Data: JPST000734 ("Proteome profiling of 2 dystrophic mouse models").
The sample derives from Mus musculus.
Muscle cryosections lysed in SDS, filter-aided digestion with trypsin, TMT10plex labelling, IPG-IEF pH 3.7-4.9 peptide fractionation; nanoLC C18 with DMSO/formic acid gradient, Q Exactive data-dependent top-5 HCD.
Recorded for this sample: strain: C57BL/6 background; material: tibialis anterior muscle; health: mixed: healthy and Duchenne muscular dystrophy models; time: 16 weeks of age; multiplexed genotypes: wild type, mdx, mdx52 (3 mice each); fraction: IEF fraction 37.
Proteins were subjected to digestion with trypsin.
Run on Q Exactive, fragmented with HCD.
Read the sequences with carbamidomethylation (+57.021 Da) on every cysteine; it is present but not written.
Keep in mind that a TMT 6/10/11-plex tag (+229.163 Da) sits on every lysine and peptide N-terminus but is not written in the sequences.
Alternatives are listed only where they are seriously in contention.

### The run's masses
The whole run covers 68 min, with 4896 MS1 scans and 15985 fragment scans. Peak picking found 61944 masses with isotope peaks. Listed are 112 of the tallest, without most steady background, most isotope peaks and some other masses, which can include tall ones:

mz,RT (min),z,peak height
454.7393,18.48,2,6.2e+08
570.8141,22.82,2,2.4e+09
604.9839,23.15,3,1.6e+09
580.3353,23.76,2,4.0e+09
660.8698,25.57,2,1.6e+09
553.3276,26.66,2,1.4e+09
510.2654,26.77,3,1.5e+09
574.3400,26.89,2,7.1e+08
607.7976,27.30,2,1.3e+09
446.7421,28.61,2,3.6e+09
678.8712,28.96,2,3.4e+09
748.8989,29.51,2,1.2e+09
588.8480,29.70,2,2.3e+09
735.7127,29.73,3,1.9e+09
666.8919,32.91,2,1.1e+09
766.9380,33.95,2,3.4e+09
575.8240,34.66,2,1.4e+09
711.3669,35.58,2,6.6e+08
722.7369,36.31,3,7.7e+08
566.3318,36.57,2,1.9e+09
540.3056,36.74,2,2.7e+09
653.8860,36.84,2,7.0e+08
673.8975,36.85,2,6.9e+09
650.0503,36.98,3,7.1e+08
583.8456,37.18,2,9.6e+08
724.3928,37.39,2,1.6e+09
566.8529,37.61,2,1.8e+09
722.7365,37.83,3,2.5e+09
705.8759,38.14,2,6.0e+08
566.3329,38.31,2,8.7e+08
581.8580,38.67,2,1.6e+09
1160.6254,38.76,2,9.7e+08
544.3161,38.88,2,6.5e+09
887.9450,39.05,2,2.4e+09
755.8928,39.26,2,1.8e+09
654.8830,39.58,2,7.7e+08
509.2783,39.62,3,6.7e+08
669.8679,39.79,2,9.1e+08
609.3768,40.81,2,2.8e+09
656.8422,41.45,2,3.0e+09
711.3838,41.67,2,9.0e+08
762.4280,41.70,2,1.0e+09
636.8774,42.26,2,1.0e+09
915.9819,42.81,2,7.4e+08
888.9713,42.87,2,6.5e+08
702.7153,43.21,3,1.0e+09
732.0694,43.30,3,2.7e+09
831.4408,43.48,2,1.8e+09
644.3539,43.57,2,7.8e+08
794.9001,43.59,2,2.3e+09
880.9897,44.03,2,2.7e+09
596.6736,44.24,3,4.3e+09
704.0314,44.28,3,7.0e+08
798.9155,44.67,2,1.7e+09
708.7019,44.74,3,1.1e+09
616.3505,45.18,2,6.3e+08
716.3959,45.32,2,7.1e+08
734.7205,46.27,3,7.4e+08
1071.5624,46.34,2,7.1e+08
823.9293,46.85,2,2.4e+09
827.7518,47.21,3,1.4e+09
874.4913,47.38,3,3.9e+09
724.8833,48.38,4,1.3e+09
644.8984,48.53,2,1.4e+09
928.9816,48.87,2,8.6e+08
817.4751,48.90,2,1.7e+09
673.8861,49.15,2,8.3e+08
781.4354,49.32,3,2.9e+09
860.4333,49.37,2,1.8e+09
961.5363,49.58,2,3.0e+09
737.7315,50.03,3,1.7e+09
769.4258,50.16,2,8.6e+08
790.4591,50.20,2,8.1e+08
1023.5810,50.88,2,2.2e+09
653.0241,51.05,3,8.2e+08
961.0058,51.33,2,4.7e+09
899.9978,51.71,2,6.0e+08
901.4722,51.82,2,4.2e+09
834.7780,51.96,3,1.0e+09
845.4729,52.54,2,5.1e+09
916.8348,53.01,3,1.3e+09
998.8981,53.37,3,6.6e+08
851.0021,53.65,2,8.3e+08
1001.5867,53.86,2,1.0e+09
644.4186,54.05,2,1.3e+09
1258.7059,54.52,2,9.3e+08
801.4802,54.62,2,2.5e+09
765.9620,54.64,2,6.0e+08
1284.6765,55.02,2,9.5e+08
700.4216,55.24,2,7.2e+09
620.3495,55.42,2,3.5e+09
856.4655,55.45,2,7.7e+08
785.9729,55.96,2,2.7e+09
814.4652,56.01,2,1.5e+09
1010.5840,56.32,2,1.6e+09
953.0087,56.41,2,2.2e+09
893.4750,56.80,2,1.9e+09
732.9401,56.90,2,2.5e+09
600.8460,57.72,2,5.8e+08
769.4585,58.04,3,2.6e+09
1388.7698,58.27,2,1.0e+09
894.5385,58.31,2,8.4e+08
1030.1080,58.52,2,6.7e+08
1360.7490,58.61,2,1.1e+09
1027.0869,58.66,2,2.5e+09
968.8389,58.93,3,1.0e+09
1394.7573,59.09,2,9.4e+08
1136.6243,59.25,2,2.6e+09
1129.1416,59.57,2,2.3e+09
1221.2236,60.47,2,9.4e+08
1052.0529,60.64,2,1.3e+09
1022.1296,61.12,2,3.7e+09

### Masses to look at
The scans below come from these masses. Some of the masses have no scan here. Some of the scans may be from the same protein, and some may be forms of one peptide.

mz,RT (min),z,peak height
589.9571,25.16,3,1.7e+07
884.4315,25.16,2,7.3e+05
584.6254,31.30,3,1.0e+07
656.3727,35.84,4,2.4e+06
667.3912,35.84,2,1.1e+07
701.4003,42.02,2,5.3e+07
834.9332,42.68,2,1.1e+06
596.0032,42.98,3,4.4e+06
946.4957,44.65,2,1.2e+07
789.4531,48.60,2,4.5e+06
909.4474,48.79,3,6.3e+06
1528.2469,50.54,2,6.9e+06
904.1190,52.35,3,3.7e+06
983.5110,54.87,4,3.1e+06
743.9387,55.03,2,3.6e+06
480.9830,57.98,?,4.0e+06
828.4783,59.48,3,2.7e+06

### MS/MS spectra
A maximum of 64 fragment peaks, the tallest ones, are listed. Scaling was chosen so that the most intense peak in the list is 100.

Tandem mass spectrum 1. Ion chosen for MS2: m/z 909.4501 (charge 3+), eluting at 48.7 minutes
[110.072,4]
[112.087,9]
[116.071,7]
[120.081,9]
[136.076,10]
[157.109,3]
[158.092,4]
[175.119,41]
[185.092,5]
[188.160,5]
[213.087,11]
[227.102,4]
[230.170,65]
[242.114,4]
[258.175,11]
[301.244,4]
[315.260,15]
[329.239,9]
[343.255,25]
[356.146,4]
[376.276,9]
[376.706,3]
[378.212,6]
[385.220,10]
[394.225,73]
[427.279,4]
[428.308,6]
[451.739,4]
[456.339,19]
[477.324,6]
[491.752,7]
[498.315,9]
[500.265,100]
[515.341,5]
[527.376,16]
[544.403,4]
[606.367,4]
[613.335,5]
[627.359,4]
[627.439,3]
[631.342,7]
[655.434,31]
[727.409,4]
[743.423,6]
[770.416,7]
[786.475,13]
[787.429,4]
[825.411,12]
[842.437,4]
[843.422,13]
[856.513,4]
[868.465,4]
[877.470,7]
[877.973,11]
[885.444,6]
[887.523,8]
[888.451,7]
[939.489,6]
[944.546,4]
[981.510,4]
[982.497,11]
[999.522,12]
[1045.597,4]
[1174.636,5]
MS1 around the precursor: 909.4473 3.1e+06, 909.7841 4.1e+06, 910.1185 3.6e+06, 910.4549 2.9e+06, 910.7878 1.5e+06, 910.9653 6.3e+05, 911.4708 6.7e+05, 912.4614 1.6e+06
Explained peaks: [(112.09, "immonium R-17"), (136.08, "immonium Y"), (157.11, "y1-18"), (158.09, "y1-17"), (175.12, "y1"), (185.09, "int(DP-28)"), (213.09, "int(DP)"), (230.17, "cleaved tag"), (258.18, "y4^2"), (315.26, "a1"), (343.26, "b1"), (356.15, "int(PDE[Methyl])"), (385.22, "y6-18^2"), (394.23, "y6^2"), (427.28, "y3-17"), (451.74, "y7^2"), (456.34, "b2"), (491.75, "y8-17^2"), (498.32, "y4-17"), (500.27, "y8^2"), (515.34, "y4"), (527.38, "b3"), (627.36, "y5-17"), (627.44, "a4"), (655.43, "b4"), (770.42, "y6-17"), (786.48, "b5"), (885.44, "y7-17"), (887.52, "b6"), (944.55, "b7"), (981.51, "y8-18"), (982.50, "y8-17"), (999.52, "y8"), (1045.60, "b8"), (1174.64, "b9")]
Putative IDs: {"ILAQMTGTEYM[Oxidation]QDPDE[Methyl]EALRR": "80%", "ILAQMTGTEYM[Oxidation]QDPDEE[Methyl]ALRR": "10%"}
Positional isomers that this scan does not fully resolve.

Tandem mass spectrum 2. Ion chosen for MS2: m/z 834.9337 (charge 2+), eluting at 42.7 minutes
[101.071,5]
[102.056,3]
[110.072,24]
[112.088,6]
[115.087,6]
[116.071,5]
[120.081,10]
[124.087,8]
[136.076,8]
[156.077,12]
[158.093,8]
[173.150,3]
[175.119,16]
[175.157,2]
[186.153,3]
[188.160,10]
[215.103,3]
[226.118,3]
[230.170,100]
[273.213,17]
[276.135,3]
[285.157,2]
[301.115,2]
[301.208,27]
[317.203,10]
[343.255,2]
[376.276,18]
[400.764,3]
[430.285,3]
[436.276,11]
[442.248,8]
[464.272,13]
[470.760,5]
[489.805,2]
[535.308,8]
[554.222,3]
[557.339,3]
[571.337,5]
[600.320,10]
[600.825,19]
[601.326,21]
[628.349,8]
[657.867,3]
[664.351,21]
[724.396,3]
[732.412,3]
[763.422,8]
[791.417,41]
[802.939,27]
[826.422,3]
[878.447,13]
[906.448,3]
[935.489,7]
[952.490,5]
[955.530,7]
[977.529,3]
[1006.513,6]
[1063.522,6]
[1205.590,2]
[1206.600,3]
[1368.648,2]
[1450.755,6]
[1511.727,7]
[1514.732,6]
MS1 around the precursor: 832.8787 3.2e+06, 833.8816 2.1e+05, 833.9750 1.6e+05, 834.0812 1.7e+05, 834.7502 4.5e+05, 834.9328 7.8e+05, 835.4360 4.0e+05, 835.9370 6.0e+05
Explained peaks: [(101.07, "immonium Q"), (102.06, "immonium E"), (112.09, "immonium R-17"), (120.08, "immonium F"), (136.08, "immonium Y"), (158.09, "y1-17"), (175.12, "y1"), (230.17, "cleaved tag"), (273.21, "a1"), (285.16, "int(GQV)"), (301.12, "int(DGQ)"), (301.21, "b1"), (436.28, "a2"), (464.27, "b2"), (535.31, "b3"), (664.35, "b4"), (763.42, "b5"), (791.42, "y7"), (826.42, "parent-17^2"), (878.45, "b6"), (906.45, "y8"), (1063.52, "b8"), (1205.59, "y11"), (1206.60, "y11 M+1"), (1368.65, "y12")]
Putative IDs: {"AYAEVDGQVFQGR": "99%"}

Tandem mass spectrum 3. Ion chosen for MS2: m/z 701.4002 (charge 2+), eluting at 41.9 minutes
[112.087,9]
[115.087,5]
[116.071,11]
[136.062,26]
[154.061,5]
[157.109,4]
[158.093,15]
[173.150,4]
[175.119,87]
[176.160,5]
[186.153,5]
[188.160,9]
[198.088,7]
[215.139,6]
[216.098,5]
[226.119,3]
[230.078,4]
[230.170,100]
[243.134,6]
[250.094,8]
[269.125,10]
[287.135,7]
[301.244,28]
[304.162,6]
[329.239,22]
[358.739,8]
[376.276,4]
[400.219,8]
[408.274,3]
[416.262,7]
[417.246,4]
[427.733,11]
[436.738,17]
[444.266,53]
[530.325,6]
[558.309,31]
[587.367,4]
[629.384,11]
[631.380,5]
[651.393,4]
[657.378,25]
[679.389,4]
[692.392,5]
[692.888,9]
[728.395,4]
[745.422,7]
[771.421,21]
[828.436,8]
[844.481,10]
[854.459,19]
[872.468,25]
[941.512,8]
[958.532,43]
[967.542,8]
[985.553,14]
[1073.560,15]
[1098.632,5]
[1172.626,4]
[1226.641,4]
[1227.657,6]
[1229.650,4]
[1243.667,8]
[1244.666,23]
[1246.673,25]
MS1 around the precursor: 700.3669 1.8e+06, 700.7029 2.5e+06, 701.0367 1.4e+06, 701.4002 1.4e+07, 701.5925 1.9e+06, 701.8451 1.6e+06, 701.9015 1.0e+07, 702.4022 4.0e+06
Explained peaks: [(112.09, "immonium R-17"), (157.11, "y1-18"), (158.09, "y1-17"), (175.12, "y1"), (198.09, "int(NT-18)"), (215.14, "int(TI)"), (216.10, "int(NT)"), (230.08, "int(DN)"), (230.17, "cleaved tag"), (243.13, "int(IE)"), (287.14, "y2-17"), (301.24, "a1"), (304.16, "y2"), (329.24, "b1"), (400.22, "y3-17"), (417.25, "y3"), (444.27, "b2"), (530.33, "y4"), (558.31, "b3"), (629.38, "a4"), (631.38, "y5"), (657.38, "b4"), (692.39, "parent-18^2"), (692.89, "parent-17^2"), (728.40, "y6-17"), (745.42, "y6"), (771.42, "b5"), (854.46, "b6-18"), (872.47, "b6"), (941.51, "y8-17"), (958.53, "y8"), (967.54, "b7-18"), (985.55, "b7"), (1073.56, "y9"), (1098.63, "b8")]
Putative IDs: {"VDNVNTIIER": "99%"}

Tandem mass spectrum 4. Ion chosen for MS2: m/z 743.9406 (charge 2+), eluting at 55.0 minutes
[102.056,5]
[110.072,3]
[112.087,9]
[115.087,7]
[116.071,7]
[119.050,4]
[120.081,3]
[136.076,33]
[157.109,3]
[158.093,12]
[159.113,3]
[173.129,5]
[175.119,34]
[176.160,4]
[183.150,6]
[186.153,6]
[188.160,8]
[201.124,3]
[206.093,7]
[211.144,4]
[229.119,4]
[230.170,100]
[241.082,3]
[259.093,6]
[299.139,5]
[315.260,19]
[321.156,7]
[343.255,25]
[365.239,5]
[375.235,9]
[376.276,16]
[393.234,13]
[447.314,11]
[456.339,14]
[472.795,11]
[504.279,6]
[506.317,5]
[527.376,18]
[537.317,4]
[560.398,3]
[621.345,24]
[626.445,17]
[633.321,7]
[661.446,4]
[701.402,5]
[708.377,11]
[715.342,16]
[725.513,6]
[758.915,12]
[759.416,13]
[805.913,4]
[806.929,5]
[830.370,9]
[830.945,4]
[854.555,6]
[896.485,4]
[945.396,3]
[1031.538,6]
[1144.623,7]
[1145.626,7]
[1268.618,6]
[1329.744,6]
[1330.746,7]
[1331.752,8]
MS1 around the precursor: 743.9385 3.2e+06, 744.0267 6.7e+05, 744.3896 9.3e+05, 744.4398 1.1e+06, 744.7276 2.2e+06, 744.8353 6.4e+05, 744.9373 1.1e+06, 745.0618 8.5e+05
Explained peaks: [(102.06, "immonium E"), (112.09, "immonium R-17"), (157.11, "y1-18"), (158.09, "y1-17"), (175.12, "y1"), (230.17, "cleaved tag"), (315.26, "a1"), (343.26, "b1"), (375.24, "y3"), (456.34, "b2"), (504.28, "y4"), (527.38, "b3"), (626.45, "b4"), (633.32, "y5"), (725.51, "b5"), (854.56, "b6"), (1031.54, "y9"), (1144.62, "y10"), (1145.63, "y10 M+1")]
Putative IDs: {"ILAVVEEESIR": "99%"}

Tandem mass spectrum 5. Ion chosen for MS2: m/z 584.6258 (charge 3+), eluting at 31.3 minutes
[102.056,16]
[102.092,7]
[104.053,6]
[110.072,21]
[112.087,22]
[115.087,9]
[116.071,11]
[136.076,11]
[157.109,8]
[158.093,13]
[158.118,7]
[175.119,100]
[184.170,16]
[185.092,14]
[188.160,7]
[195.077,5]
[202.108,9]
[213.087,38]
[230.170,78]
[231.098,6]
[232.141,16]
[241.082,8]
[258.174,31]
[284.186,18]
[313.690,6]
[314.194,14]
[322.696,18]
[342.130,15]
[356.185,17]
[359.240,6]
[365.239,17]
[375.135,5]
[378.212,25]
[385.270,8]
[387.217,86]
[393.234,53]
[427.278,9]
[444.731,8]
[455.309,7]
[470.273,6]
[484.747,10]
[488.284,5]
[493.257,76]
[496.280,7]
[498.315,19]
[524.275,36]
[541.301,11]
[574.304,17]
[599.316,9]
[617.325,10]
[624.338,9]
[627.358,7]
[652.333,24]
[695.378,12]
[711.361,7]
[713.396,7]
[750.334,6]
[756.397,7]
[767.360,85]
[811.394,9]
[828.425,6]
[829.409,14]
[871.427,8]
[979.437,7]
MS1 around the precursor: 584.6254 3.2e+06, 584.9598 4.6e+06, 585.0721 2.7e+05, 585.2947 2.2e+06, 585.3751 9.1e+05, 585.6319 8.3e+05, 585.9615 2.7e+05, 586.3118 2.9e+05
Explained peaks: [(102.06, "immonium E"), (104.05, "immonium M"), (112.09, "immonium R-17"), (136.08, "immonium Y"), (157.11, "y1-18"), (158.09, "y1-17"), (175.12, "y1"), (185.09, "int(DP-28)"), (213.09, "int(DP)"), (230.17, "cleaved tag"), (258.17, "y4^2"), (313.69, "y5-18^2"), (314.19, "y2-17"), (322.70, "y5^2"), (342.13, "int(PDE)"), (365.24, "a1"), (375.14, "int(MQD)"), (378.21, "y6-18^2"), (387.22, "y6^2"), (393.23, "b1"), (427.28, "y3-17"), (444.73, "y7^2"), (470.27, "int(EALR)"), (484.75, "y8-17^2"), (493.26, "y8^2"), (496.28, "a2"), (498.32, "y4-17"), (524.28, "b2"), (624.34, "a3"), (627.36, "y5-17"), (652.33, "b3"), (750.33, "b4-17"), (756.40, "y6-17"), (767.36, "b4"), (871.43, "y7-17"), (979.44, "b6")]
Putative IDs: {"YMQDPDEEALRR": "99%"}

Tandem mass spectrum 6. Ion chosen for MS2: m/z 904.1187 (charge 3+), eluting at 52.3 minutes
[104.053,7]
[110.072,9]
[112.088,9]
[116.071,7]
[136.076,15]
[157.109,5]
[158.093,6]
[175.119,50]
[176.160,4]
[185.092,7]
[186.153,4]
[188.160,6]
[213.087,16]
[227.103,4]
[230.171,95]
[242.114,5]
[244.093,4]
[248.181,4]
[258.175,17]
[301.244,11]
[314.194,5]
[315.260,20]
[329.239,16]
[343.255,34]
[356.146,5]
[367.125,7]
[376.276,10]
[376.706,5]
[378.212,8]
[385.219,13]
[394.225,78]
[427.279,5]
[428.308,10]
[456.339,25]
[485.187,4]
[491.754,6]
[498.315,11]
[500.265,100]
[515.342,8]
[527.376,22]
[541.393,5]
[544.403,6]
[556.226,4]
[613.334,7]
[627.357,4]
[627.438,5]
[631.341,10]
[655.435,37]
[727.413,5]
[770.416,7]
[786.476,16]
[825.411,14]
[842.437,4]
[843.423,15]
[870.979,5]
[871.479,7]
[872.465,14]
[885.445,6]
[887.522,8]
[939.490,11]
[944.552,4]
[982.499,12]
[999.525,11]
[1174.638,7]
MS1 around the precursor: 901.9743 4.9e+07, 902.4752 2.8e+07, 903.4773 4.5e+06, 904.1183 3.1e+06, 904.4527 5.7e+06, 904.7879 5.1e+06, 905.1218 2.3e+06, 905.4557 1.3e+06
Explained peaks: [(104.05, "immonium M"), (112.09, "immonium R-17"), (136.08, "immonium Y"), (157.11, "y1-18"), (158.09, "y1-17"), (175.12, "y1"), (185.09, "int(DP-28)"), (213.09, "int(DP)"), (230.17, "cleaved tag"), (244.09, "int(QD)"), (258.18, "y4^2"), (314.19, "y2-17"), (315.26, "a1"), (343.26, "b1"), (356.15, "int(PDE[Methyl])"), (385.22, "y6-18^2"), (394.23, "y6^2"), (427.28, "y3-17"), (456.34, "b2"), (485.19, "int(PDE[Methyl]E)"), (491.75, "y8-17^2"), (498.32, "y4-17"), (500.27, "y8^2"), (515.34, "y4"), (527.38, "b3"), (556.23, "int(PDE[Methyl]EA)"), (627.36, "y5-17"), (627.44, "a4"), (655.44, "b4"), (770.42, "y6-17"), (786.48, "b5"), (885.45, "y7-17"), (887.52, "b6"), (944.55, "b7"), (982.50, "y8-17"), (999.53, "y8"), (1174.64, "b9")]
Putative IDs: {"ILAQMTGTEYMQDPDE[Methyl]EALRR": "75%", "ILAQMTGTEYMQDPDEE[Methyl]ALRR": "15%"}
Positional isomers that this scan does not fully resolve.

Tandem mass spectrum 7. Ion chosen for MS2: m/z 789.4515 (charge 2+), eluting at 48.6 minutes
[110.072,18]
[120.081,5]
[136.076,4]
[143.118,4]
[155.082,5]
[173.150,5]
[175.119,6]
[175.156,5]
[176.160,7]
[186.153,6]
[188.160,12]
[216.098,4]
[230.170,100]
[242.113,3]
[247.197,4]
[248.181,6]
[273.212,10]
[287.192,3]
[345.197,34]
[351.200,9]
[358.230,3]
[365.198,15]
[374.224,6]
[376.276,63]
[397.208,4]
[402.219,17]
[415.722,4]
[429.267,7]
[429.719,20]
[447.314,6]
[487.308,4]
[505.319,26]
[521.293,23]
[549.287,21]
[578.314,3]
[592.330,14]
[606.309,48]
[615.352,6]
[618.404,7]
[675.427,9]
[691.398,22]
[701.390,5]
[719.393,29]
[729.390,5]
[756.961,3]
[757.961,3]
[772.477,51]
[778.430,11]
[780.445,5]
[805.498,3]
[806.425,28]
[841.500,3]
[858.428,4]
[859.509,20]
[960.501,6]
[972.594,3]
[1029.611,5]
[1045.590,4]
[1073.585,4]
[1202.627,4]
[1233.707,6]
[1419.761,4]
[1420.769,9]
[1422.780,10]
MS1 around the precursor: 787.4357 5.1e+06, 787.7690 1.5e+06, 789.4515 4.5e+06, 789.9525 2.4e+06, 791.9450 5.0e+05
Explained peaks: [(120.08, "immonium F"), (155.08, "int(PG)"), (230.17, "cleaved tag"), (242.11, "int(SPG)"), (345.20, "b1"), (374.22, "a2"), (376.28, "y1"), (397.21, "int(PGIE)"), (402.22, "b2"), (487.31, "y2-18"), (505.32, "y2"), (521.29, "a3"), (549.29, "b3"), (578.31, "a4"), (606.31, "b4"), (618.40, "y3"), (675.43, "y4"), (691.40, "a5"), (719.39, "b5"), (772.48, "y5"), (778.43, "a6"), (780.45, "parent-18^2"), (806.43, "b6"), (841.50, "y6-18"), (859.51, "y6"), (960.50, "b8"), (972.59, "y7"), (1029.61, "y8"), (1045.59, "a9"), (1073.59, "b9"), (1202.63, "b10"), (1233.71, "y10")]
Putative IDs: {"DGFGLSPGIEK": "99%"}

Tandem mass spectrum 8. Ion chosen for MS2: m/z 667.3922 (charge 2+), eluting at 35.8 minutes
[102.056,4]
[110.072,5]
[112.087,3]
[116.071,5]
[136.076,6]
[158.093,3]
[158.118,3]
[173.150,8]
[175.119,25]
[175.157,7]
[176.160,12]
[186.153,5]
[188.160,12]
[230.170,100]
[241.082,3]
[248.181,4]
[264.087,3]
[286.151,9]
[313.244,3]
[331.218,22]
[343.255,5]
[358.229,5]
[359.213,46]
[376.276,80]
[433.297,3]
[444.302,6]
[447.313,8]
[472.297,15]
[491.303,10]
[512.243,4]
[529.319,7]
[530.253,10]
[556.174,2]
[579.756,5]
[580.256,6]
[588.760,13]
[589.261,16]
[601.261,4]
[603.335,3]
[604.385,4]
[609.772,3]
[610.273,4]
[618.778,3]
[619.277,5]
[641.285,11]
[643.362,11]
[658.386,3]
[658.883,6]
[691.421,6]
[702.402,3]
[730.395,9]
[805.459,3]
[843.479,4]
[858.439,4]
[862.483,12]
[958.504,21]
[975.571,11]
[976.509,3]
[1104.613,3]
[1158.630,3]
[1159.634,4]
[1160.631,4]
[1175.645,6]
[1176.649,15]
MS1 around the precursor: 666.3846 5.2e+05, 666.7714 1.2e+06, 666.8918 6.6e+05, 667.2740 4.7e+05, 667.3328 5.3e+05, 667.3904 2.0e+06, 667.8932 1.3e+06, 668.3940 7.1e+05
Explained peaks: [(102.06, "immonium E"), (230.17, "cleaved tag"), (331.22, "a1"), (359.21, "b1"), (376.28, "y1"), (444.30, "a2"), (472.30, "b2"), (491.30, "y2"), (529.32, "b3"), (604.39, "y3"), (643.36, "b4"), (658.39, "parent-18^2"), (658.88, "parent-17^2"), (691.42, "y4"), (702.40, "a5"), (730.40, "b5"), (805.46, "y5"), (843.48, "b6"), (862.48, "y6"), (958.50, "b7"), (975.57, "y7")]
Putative IDs: {"ELGNSLDK": "99%"}

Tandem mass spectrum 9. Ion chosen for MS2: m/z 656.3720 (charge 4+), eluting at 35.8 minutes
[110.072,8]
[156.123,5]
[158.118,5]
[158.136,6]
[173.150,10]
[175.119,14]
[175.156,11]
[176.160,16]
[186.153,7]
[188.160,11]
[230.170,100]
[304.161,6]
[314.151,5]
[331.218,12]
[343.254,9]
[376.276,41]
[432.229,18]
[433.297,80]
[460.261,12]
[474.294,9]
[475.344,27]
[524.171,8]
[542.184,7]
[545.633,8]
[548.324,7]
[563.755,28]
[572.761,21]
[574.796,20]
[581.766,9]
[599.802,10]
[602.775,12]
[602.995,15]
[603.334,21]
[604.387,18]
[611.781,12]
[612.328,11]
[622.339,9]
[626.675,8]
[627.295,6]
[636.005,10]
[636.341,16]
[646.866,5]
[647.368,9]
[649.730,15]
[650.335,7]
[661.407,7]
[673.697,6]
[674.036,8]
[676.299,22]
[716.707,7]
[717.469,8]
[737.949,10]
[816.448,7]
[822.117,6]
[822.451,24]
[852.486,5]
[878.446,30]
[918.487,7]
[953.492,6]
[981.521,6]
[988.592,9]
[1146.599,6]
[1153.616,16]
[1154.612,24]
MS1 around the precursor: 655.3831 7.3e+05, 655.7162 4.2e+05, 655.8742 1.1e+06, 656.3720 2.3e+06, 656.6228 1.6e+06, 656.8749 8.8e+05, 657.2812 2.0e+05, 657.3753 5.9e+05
Explained peaks: [(230.17, "cleaved tag"), (376.28, "y1"), (432.23, "b2"), (475.34, "y2"), (545.63, "b8^3"), (574.80, "b6^2"), (604.39, "y3"), (612.33, "b10^3"), (636.01, "b11^3"), (636.34, "b11^3 M+1"), (649.73, "y11^3"), (673.70, "b12^3"), (674.04, "b12^3 M+1"), (676.30, "b4"), (716.71, "b13^3"), (717.47, "y4"), (737.95, "y9^2"), (988.59, "y7")]
Putative IDs: {"SDEDKDKEGE[Methyl]ALEVK": "75%", "SDEDKDKE[Methyl]GEALEVK": "10%"}
Positional isomers that this scan does not fully resolve.

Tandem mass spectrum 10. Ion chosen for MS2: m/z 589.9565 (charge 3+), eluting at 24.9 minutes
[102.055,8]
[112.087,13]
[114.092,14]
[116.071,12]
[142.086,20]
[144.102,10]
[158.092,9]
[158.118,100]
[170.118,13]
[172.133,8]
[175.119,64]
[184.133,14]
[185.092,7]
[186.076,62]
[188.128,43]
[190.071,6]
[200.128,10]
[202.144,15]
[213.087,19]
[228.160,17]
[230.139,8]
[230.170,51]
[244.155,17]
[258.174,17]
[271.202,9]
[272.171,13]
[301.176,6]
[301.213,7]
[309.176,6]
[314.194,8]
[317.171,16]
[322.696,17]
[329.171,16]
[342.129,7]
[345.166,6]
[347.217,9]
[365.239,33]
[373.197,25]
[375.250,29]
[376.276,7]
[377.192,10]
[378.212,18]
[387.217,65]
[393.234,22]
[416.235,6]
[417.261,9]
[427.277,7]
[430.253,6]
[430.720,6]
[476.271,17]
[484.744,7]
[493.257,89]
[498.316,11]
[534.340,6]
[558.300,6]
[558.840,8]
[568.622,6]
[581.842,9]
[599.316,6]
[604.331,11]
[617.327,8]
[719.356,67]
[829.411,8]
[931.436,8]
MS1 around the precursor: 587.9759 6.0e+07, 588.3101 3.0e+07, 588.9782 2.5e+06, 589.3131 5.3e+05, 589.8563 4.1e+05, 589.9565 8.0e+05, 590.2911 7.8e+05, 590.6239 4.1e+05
Compared with scan 5, the neutral mass is about 15.99 Da heavier. Recurring here: that scan's b1, y1, y4^2, y5^2, y6^2 and y8^2.
Explained peaks: [(102.06, "immonium E"), (112.09, "immonium R-17"), (158.09, "y1-17"), (175.12, "y1"), (230.17, "cleaved tag"), (258.17, "y4^2"), (314.19, "y2-17"), (322.70, "y5^2"), (342.13, "int(PDE)"), (365.24, "a1"), (378.21, "y6-18^2"), (387.22, "y6^2"), (393.23, "b1"), (427.28, "y3-17"), (476.27, "b2-64"), (484.74, "y8-17^2"), (493.26, "y8^2"), (498.32, "y4-17"), (568.62, "parent-64^3"), (604.33, "b3-64"), (719.36, "b4-64"), (931.44, "b6-64")]
Putative IDs: {"YM[Oxidation]QDPDEEALRR": "99%"}

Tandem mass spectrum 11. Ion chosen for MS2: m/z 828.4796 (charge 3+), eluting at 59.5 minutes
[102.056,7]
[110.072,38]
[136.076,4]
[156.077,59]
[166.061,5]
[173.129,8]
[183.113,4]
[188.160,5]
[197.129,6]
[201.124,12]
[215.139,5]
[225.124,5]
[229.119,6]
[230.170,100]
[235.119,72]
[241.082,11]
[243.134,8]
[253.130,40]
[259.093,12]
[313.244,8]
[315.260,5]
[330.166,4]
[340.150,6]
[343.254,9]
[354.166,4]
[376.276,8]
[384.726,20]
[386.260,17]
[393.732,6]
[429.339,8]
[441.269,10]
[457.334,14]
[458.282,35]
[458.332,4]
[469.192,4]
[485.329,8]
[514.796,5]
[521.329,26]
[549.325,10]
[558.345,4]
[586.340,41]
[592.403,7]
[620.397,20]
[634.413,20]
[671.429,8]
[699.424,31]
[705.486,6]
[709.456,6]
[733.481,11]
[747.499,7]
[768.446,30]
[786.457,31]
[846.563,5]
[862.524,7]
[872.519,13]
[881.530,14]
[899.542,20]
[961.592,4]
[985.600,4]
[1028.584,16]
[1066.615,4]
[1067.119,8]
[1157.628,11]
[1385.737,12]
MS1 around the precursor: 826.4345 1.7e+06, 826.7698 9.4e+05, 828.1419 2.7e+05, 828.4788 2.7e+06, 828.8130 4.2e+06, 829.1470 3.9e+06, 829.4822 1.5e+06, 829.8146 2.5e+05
Explained peaks: [(102.06, "immonium E"), (110.07, "immonium H"), (136.08, "immonium Y"), (156.08, "y1"), (173.13, "int(IS-28)"), (183.11, "int(IS-18)"), (197.13, "int(VP)"), (201.12, "int(IS)"), (215.14, "int(IE-28)"), (225.12, "int(IE-18)"), (229.12, "int(LD)"), (230.17, "cleaved tag"), (235.12, "y2-18"), (241.08, "int(EE-18)"), (243.13, "int(IE)"), (253.13, "y2"), (259.09, "int(EE)"), (315.26, "a1"), (330.17, "int(SIE)"), (343.25, "b1"), (429.34, "int(KV-28)"), (457.33, "int(KV)"), (458.28, "b2"), (521.33, "int(YK)"), (558.35, "a3"), (586.34, "b3"), (620.40, "int(YKV)"), (634.41, "int(IYK)"), (671.43, "a4"), (699.42, "b4"), (709.46, "y4"), (733.48, "int(IYKV)"), (747.50, "int(IIYK)"), (768.45, "b5-18"), (786.46, "b5"), (872.52, "y5"), (881.53, "b6-18"), (899.54, "b6"), (985.60, "y6"), (1028.58, "b7"), (1066.62, "b14^2"), (1067.12, "b14^2 M+1"), (1157.63, "b8"), (1385.74, "b10")]
Putative IDs: {"IDQISIEELDIIYKVPH": "99%"}

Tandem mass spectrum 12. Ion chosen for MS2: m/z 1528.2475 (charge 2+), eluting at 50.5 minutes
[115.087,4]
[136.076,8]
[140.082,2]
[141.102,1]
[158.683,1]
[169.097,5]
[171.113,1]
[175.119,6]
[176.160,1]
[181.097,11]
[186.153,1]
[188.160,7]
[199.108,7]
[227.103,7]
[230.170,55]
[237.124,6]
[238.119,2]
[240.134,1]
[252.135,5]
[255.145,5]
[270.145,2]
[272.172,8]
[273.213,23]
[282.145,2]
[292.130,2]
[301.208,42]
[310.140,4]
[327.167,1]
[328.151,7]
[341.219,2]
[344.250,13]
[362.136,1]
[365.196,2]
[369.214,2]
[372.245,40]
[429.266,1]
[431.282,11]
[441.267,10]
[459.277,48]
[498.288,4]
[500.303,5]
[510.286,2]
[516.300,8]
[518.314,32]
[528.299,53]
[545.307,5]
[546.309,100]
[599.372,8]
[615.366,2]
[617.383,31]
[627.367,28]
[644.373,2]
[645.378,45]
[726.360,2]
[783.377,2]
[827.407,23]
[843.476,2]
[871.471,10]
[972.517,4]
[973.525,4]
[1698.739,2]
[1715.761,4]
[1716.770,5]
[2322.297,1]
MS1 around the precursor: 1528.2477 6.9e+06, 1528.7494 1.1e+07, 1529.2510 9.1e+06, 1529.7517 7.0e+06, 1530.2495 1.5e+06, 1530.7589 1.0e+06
Explained peaks: [(136.08, "immonium Y"), (141.10, "int(PA-28)"), (169.10, "int(PA)"), (171.11, "int(AV)"), (175.12, "y1"), (181.10, "int(TP-18)"), (199.11, "int(TP)"), (227.10, "int(PE)"), (230.17, "cleaved tag"), (240.13, "int(PAA)"), (252.14, "int(PTA-18)"), (255.15, "y2-17"), (270.15, "int(PTA)"), (272.17, "y2"), (273.21, "a1"), (292.13, "int(YQ)"), (301.21, "b1"), (310.14, "int(PET-18)"), (327.17, "int(PAAS)"), (328.15, "int(PET)"), (344.25, "a2"), (369.21, "int(PTAV)"), (372.25, "b2"), (431.28, "a3"), (441.27, "b3-18"), (459.28, "b3"), (518.31, "a4"), (528.30, "b4-18"), (546.31, "b4"), (617.38, "a5"), (627.37, "b5-18"), (645.38, "b5"), (726.36, "y5"), (827.41, "y6"), (843.48, "a7"), (871.47, "b7"), (972.52, "b8"), (973.53, "b8 M+1"), (1698.74, "y15-17"), (1715.76, "y15"), (1716.77, "y15 M+1")]
Putative IDs: {"AASSVPETPTAVPAASSSSWDTYYQPR": "90%"}

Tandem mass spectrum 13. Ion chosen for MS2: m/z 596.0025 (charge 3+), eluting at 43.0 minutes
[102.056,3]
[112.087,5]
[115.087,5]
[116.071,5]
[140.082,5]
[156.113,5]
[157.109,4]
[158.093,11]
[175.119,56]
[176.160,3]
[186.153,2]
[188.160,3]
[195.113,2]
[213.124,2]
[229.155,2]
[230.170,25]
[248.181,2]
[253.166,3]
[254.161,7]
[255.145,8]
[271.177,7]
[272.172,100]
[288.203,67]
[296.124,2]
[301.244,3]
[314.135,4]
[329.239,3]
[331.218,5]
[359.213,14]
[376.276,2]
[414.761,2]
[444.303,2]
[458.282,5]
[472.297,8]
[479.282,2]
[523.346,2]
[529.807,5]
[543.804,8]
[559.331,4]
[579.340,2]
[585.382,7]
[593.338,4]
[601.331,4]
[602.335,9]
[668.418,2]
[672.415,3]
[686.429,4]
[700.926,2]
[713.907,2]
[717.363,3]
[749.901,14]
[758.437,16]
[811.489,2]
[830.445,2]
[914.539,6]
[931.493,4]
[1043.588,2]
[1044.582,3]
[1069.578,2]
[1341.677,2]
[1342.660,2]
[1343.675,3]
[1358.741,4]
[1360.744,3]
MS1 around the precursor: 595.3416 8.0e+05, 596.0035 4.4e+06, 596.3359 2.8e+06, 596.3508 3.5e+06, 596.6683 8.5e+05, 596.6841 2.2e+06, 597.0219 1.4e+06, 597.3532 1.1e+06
Explained peaks: [(102.06, "immonium E"), (112.09, "immonium R-17"), (157.11, "y1-18"), (158.09, "y1-17"), (175.12, "y1"), (230.17, "cleaved tag"), (271.18, "y2-17"), (288.20, "y2"), (296.12, "int(PTD-18)"), (301.24, "a1"), (314.14, "int(PTD)"), (329.24, "b1"), (414.76, "b5^2"), (458.28, "b2"), (479.28, "b6^2"), (543.80, "b7^2"), (559.33, "b3"), (593.34, "b8^2"), (601.33, "y5"), (672.42, "b4"), (749.90, "b11^2"), (811.49, "b5-17"), (1069.58, "b7-17")]
Putative IDs: {"VETLREEVPTDLR": "99%"}

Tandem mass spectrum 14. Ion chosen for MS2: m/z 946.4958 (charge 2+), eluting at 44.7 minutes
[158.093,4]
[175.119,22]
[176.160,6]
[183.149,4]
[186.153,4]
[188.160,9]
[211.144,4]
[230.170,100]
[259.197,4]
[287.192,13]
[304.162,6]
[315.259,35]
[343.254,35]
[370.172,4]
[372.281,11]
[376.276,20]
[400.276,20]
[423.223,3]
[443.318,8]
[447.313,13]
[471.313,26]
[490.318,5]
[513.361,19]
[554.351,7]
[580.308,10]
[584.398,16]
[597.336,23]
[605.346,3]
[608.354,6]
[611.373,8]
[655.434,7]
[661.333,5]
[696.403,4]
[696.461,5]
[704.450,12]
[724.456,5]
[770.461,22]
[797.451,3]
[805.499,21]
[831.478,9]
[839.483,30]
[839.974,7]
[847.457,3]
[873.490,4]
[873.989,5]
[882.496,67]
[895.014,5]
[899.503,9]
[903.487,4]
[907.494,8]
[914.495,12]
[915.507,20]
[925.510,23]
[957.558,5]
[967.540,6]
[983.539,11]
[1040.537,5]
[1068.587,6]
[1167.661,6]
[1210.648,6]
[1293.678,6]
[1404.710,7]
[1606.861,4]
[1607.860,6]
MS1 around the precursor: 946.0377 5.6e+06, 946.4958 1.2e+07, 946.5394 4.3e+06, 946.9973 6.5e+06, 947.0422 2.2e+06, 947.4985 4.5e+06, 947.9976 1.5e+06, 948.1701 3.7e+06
Explained peaks: [(158.09, "y1-17"), (175.12, "y1"), (230.17, "cleaved tag"), (304.16, "y2"), (315.26, "a1"), (343.25, "b1"), (443.32, "a2"), (471.31, "b2"), (554.35, "b3-64"), (597.34, "y5-64"), (611.37, "b4-64"), (661.33, "y5"), (696.40, "y6-64"), (724.46, "b5-64"), (797.45, "y7-64"), (839.48, "b6-64"), (903.49, "b6"), (914.50, "parent-64^2"), (925.51, "y8-64"), (967.54, "b7-64"), (1040.54, "y9-64"), (1068.59, "b8-64"), (1167.66, "b9-64"), (1210.65, "y11-64")]
Putative IDs: {"IQM[Oxidation]GIDQTVPLM[Oxidation]ER": "90%"}

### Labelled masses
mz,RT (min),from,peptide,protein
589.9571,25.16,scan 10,YM[Oxidation]QDPDEEALRR,Ldb3
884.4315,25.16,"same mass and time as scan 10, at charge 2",YM[Oxidation]QDPDEEALRR,Ldb3
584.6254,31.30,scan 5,YMQDPDEEALRR,Ldb3
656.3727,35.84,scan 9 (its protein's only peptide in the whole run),SDEDKDKEGE[Methyl]ALEVK (site uncertain),Tomm70 (rests on one peptide)
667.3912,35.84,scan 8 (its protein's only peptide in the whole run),ELGNSLDK,Prpf31 (rests on one peptide)
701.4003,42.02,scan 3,VDNVNTIIER,a variant or close relative of Sptb
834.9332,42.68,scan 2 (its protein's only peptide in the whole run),AYAEVDGQVFQGR,Rbm19 (rests on one peptide)
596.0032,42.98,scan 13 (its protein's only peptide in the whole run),VETLREEVPTDLR,Bsdc1 (rests on one peptide)
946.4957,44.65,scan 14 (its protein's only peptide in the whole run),IQM[Oxidation]GIDQTVPLM[Oxidation]ER,Borcs5 (rests on one peptide)
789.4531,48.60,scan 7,DGFGLSPGIEK,Akap9
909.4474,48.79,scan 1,ILAQMTGTEYM[Oxidation]QDPDE[Methyl]EALRR (site uncertain),Ldb3
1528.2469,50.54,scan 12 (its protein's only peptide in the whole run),AASSVPETPTAVPAASSSSWDTYYQPR,Abhd16a (rests on one peptide)
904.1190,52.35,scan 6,ILAQMTGTEYMQDPDE[Methyl]EALRR (site uncertain),Ldb3
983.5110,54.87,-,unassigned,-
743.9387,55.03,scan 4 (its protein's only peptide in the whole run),ILAVVEEESIR,Hdac10 (rests on one peptide)
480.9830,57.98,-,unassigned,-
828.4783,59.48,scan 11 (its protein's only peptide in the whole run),IDQISIEELDIIYKVPH,Drg1 (rests on one peptide)

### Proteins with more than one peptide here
- Scans 1, 5, 6 and 10: 2 peptides of LIM domain-binding protein 3 (Ldb3, Q9JKS4). These scans cover residues 274-294 of its 723 residues.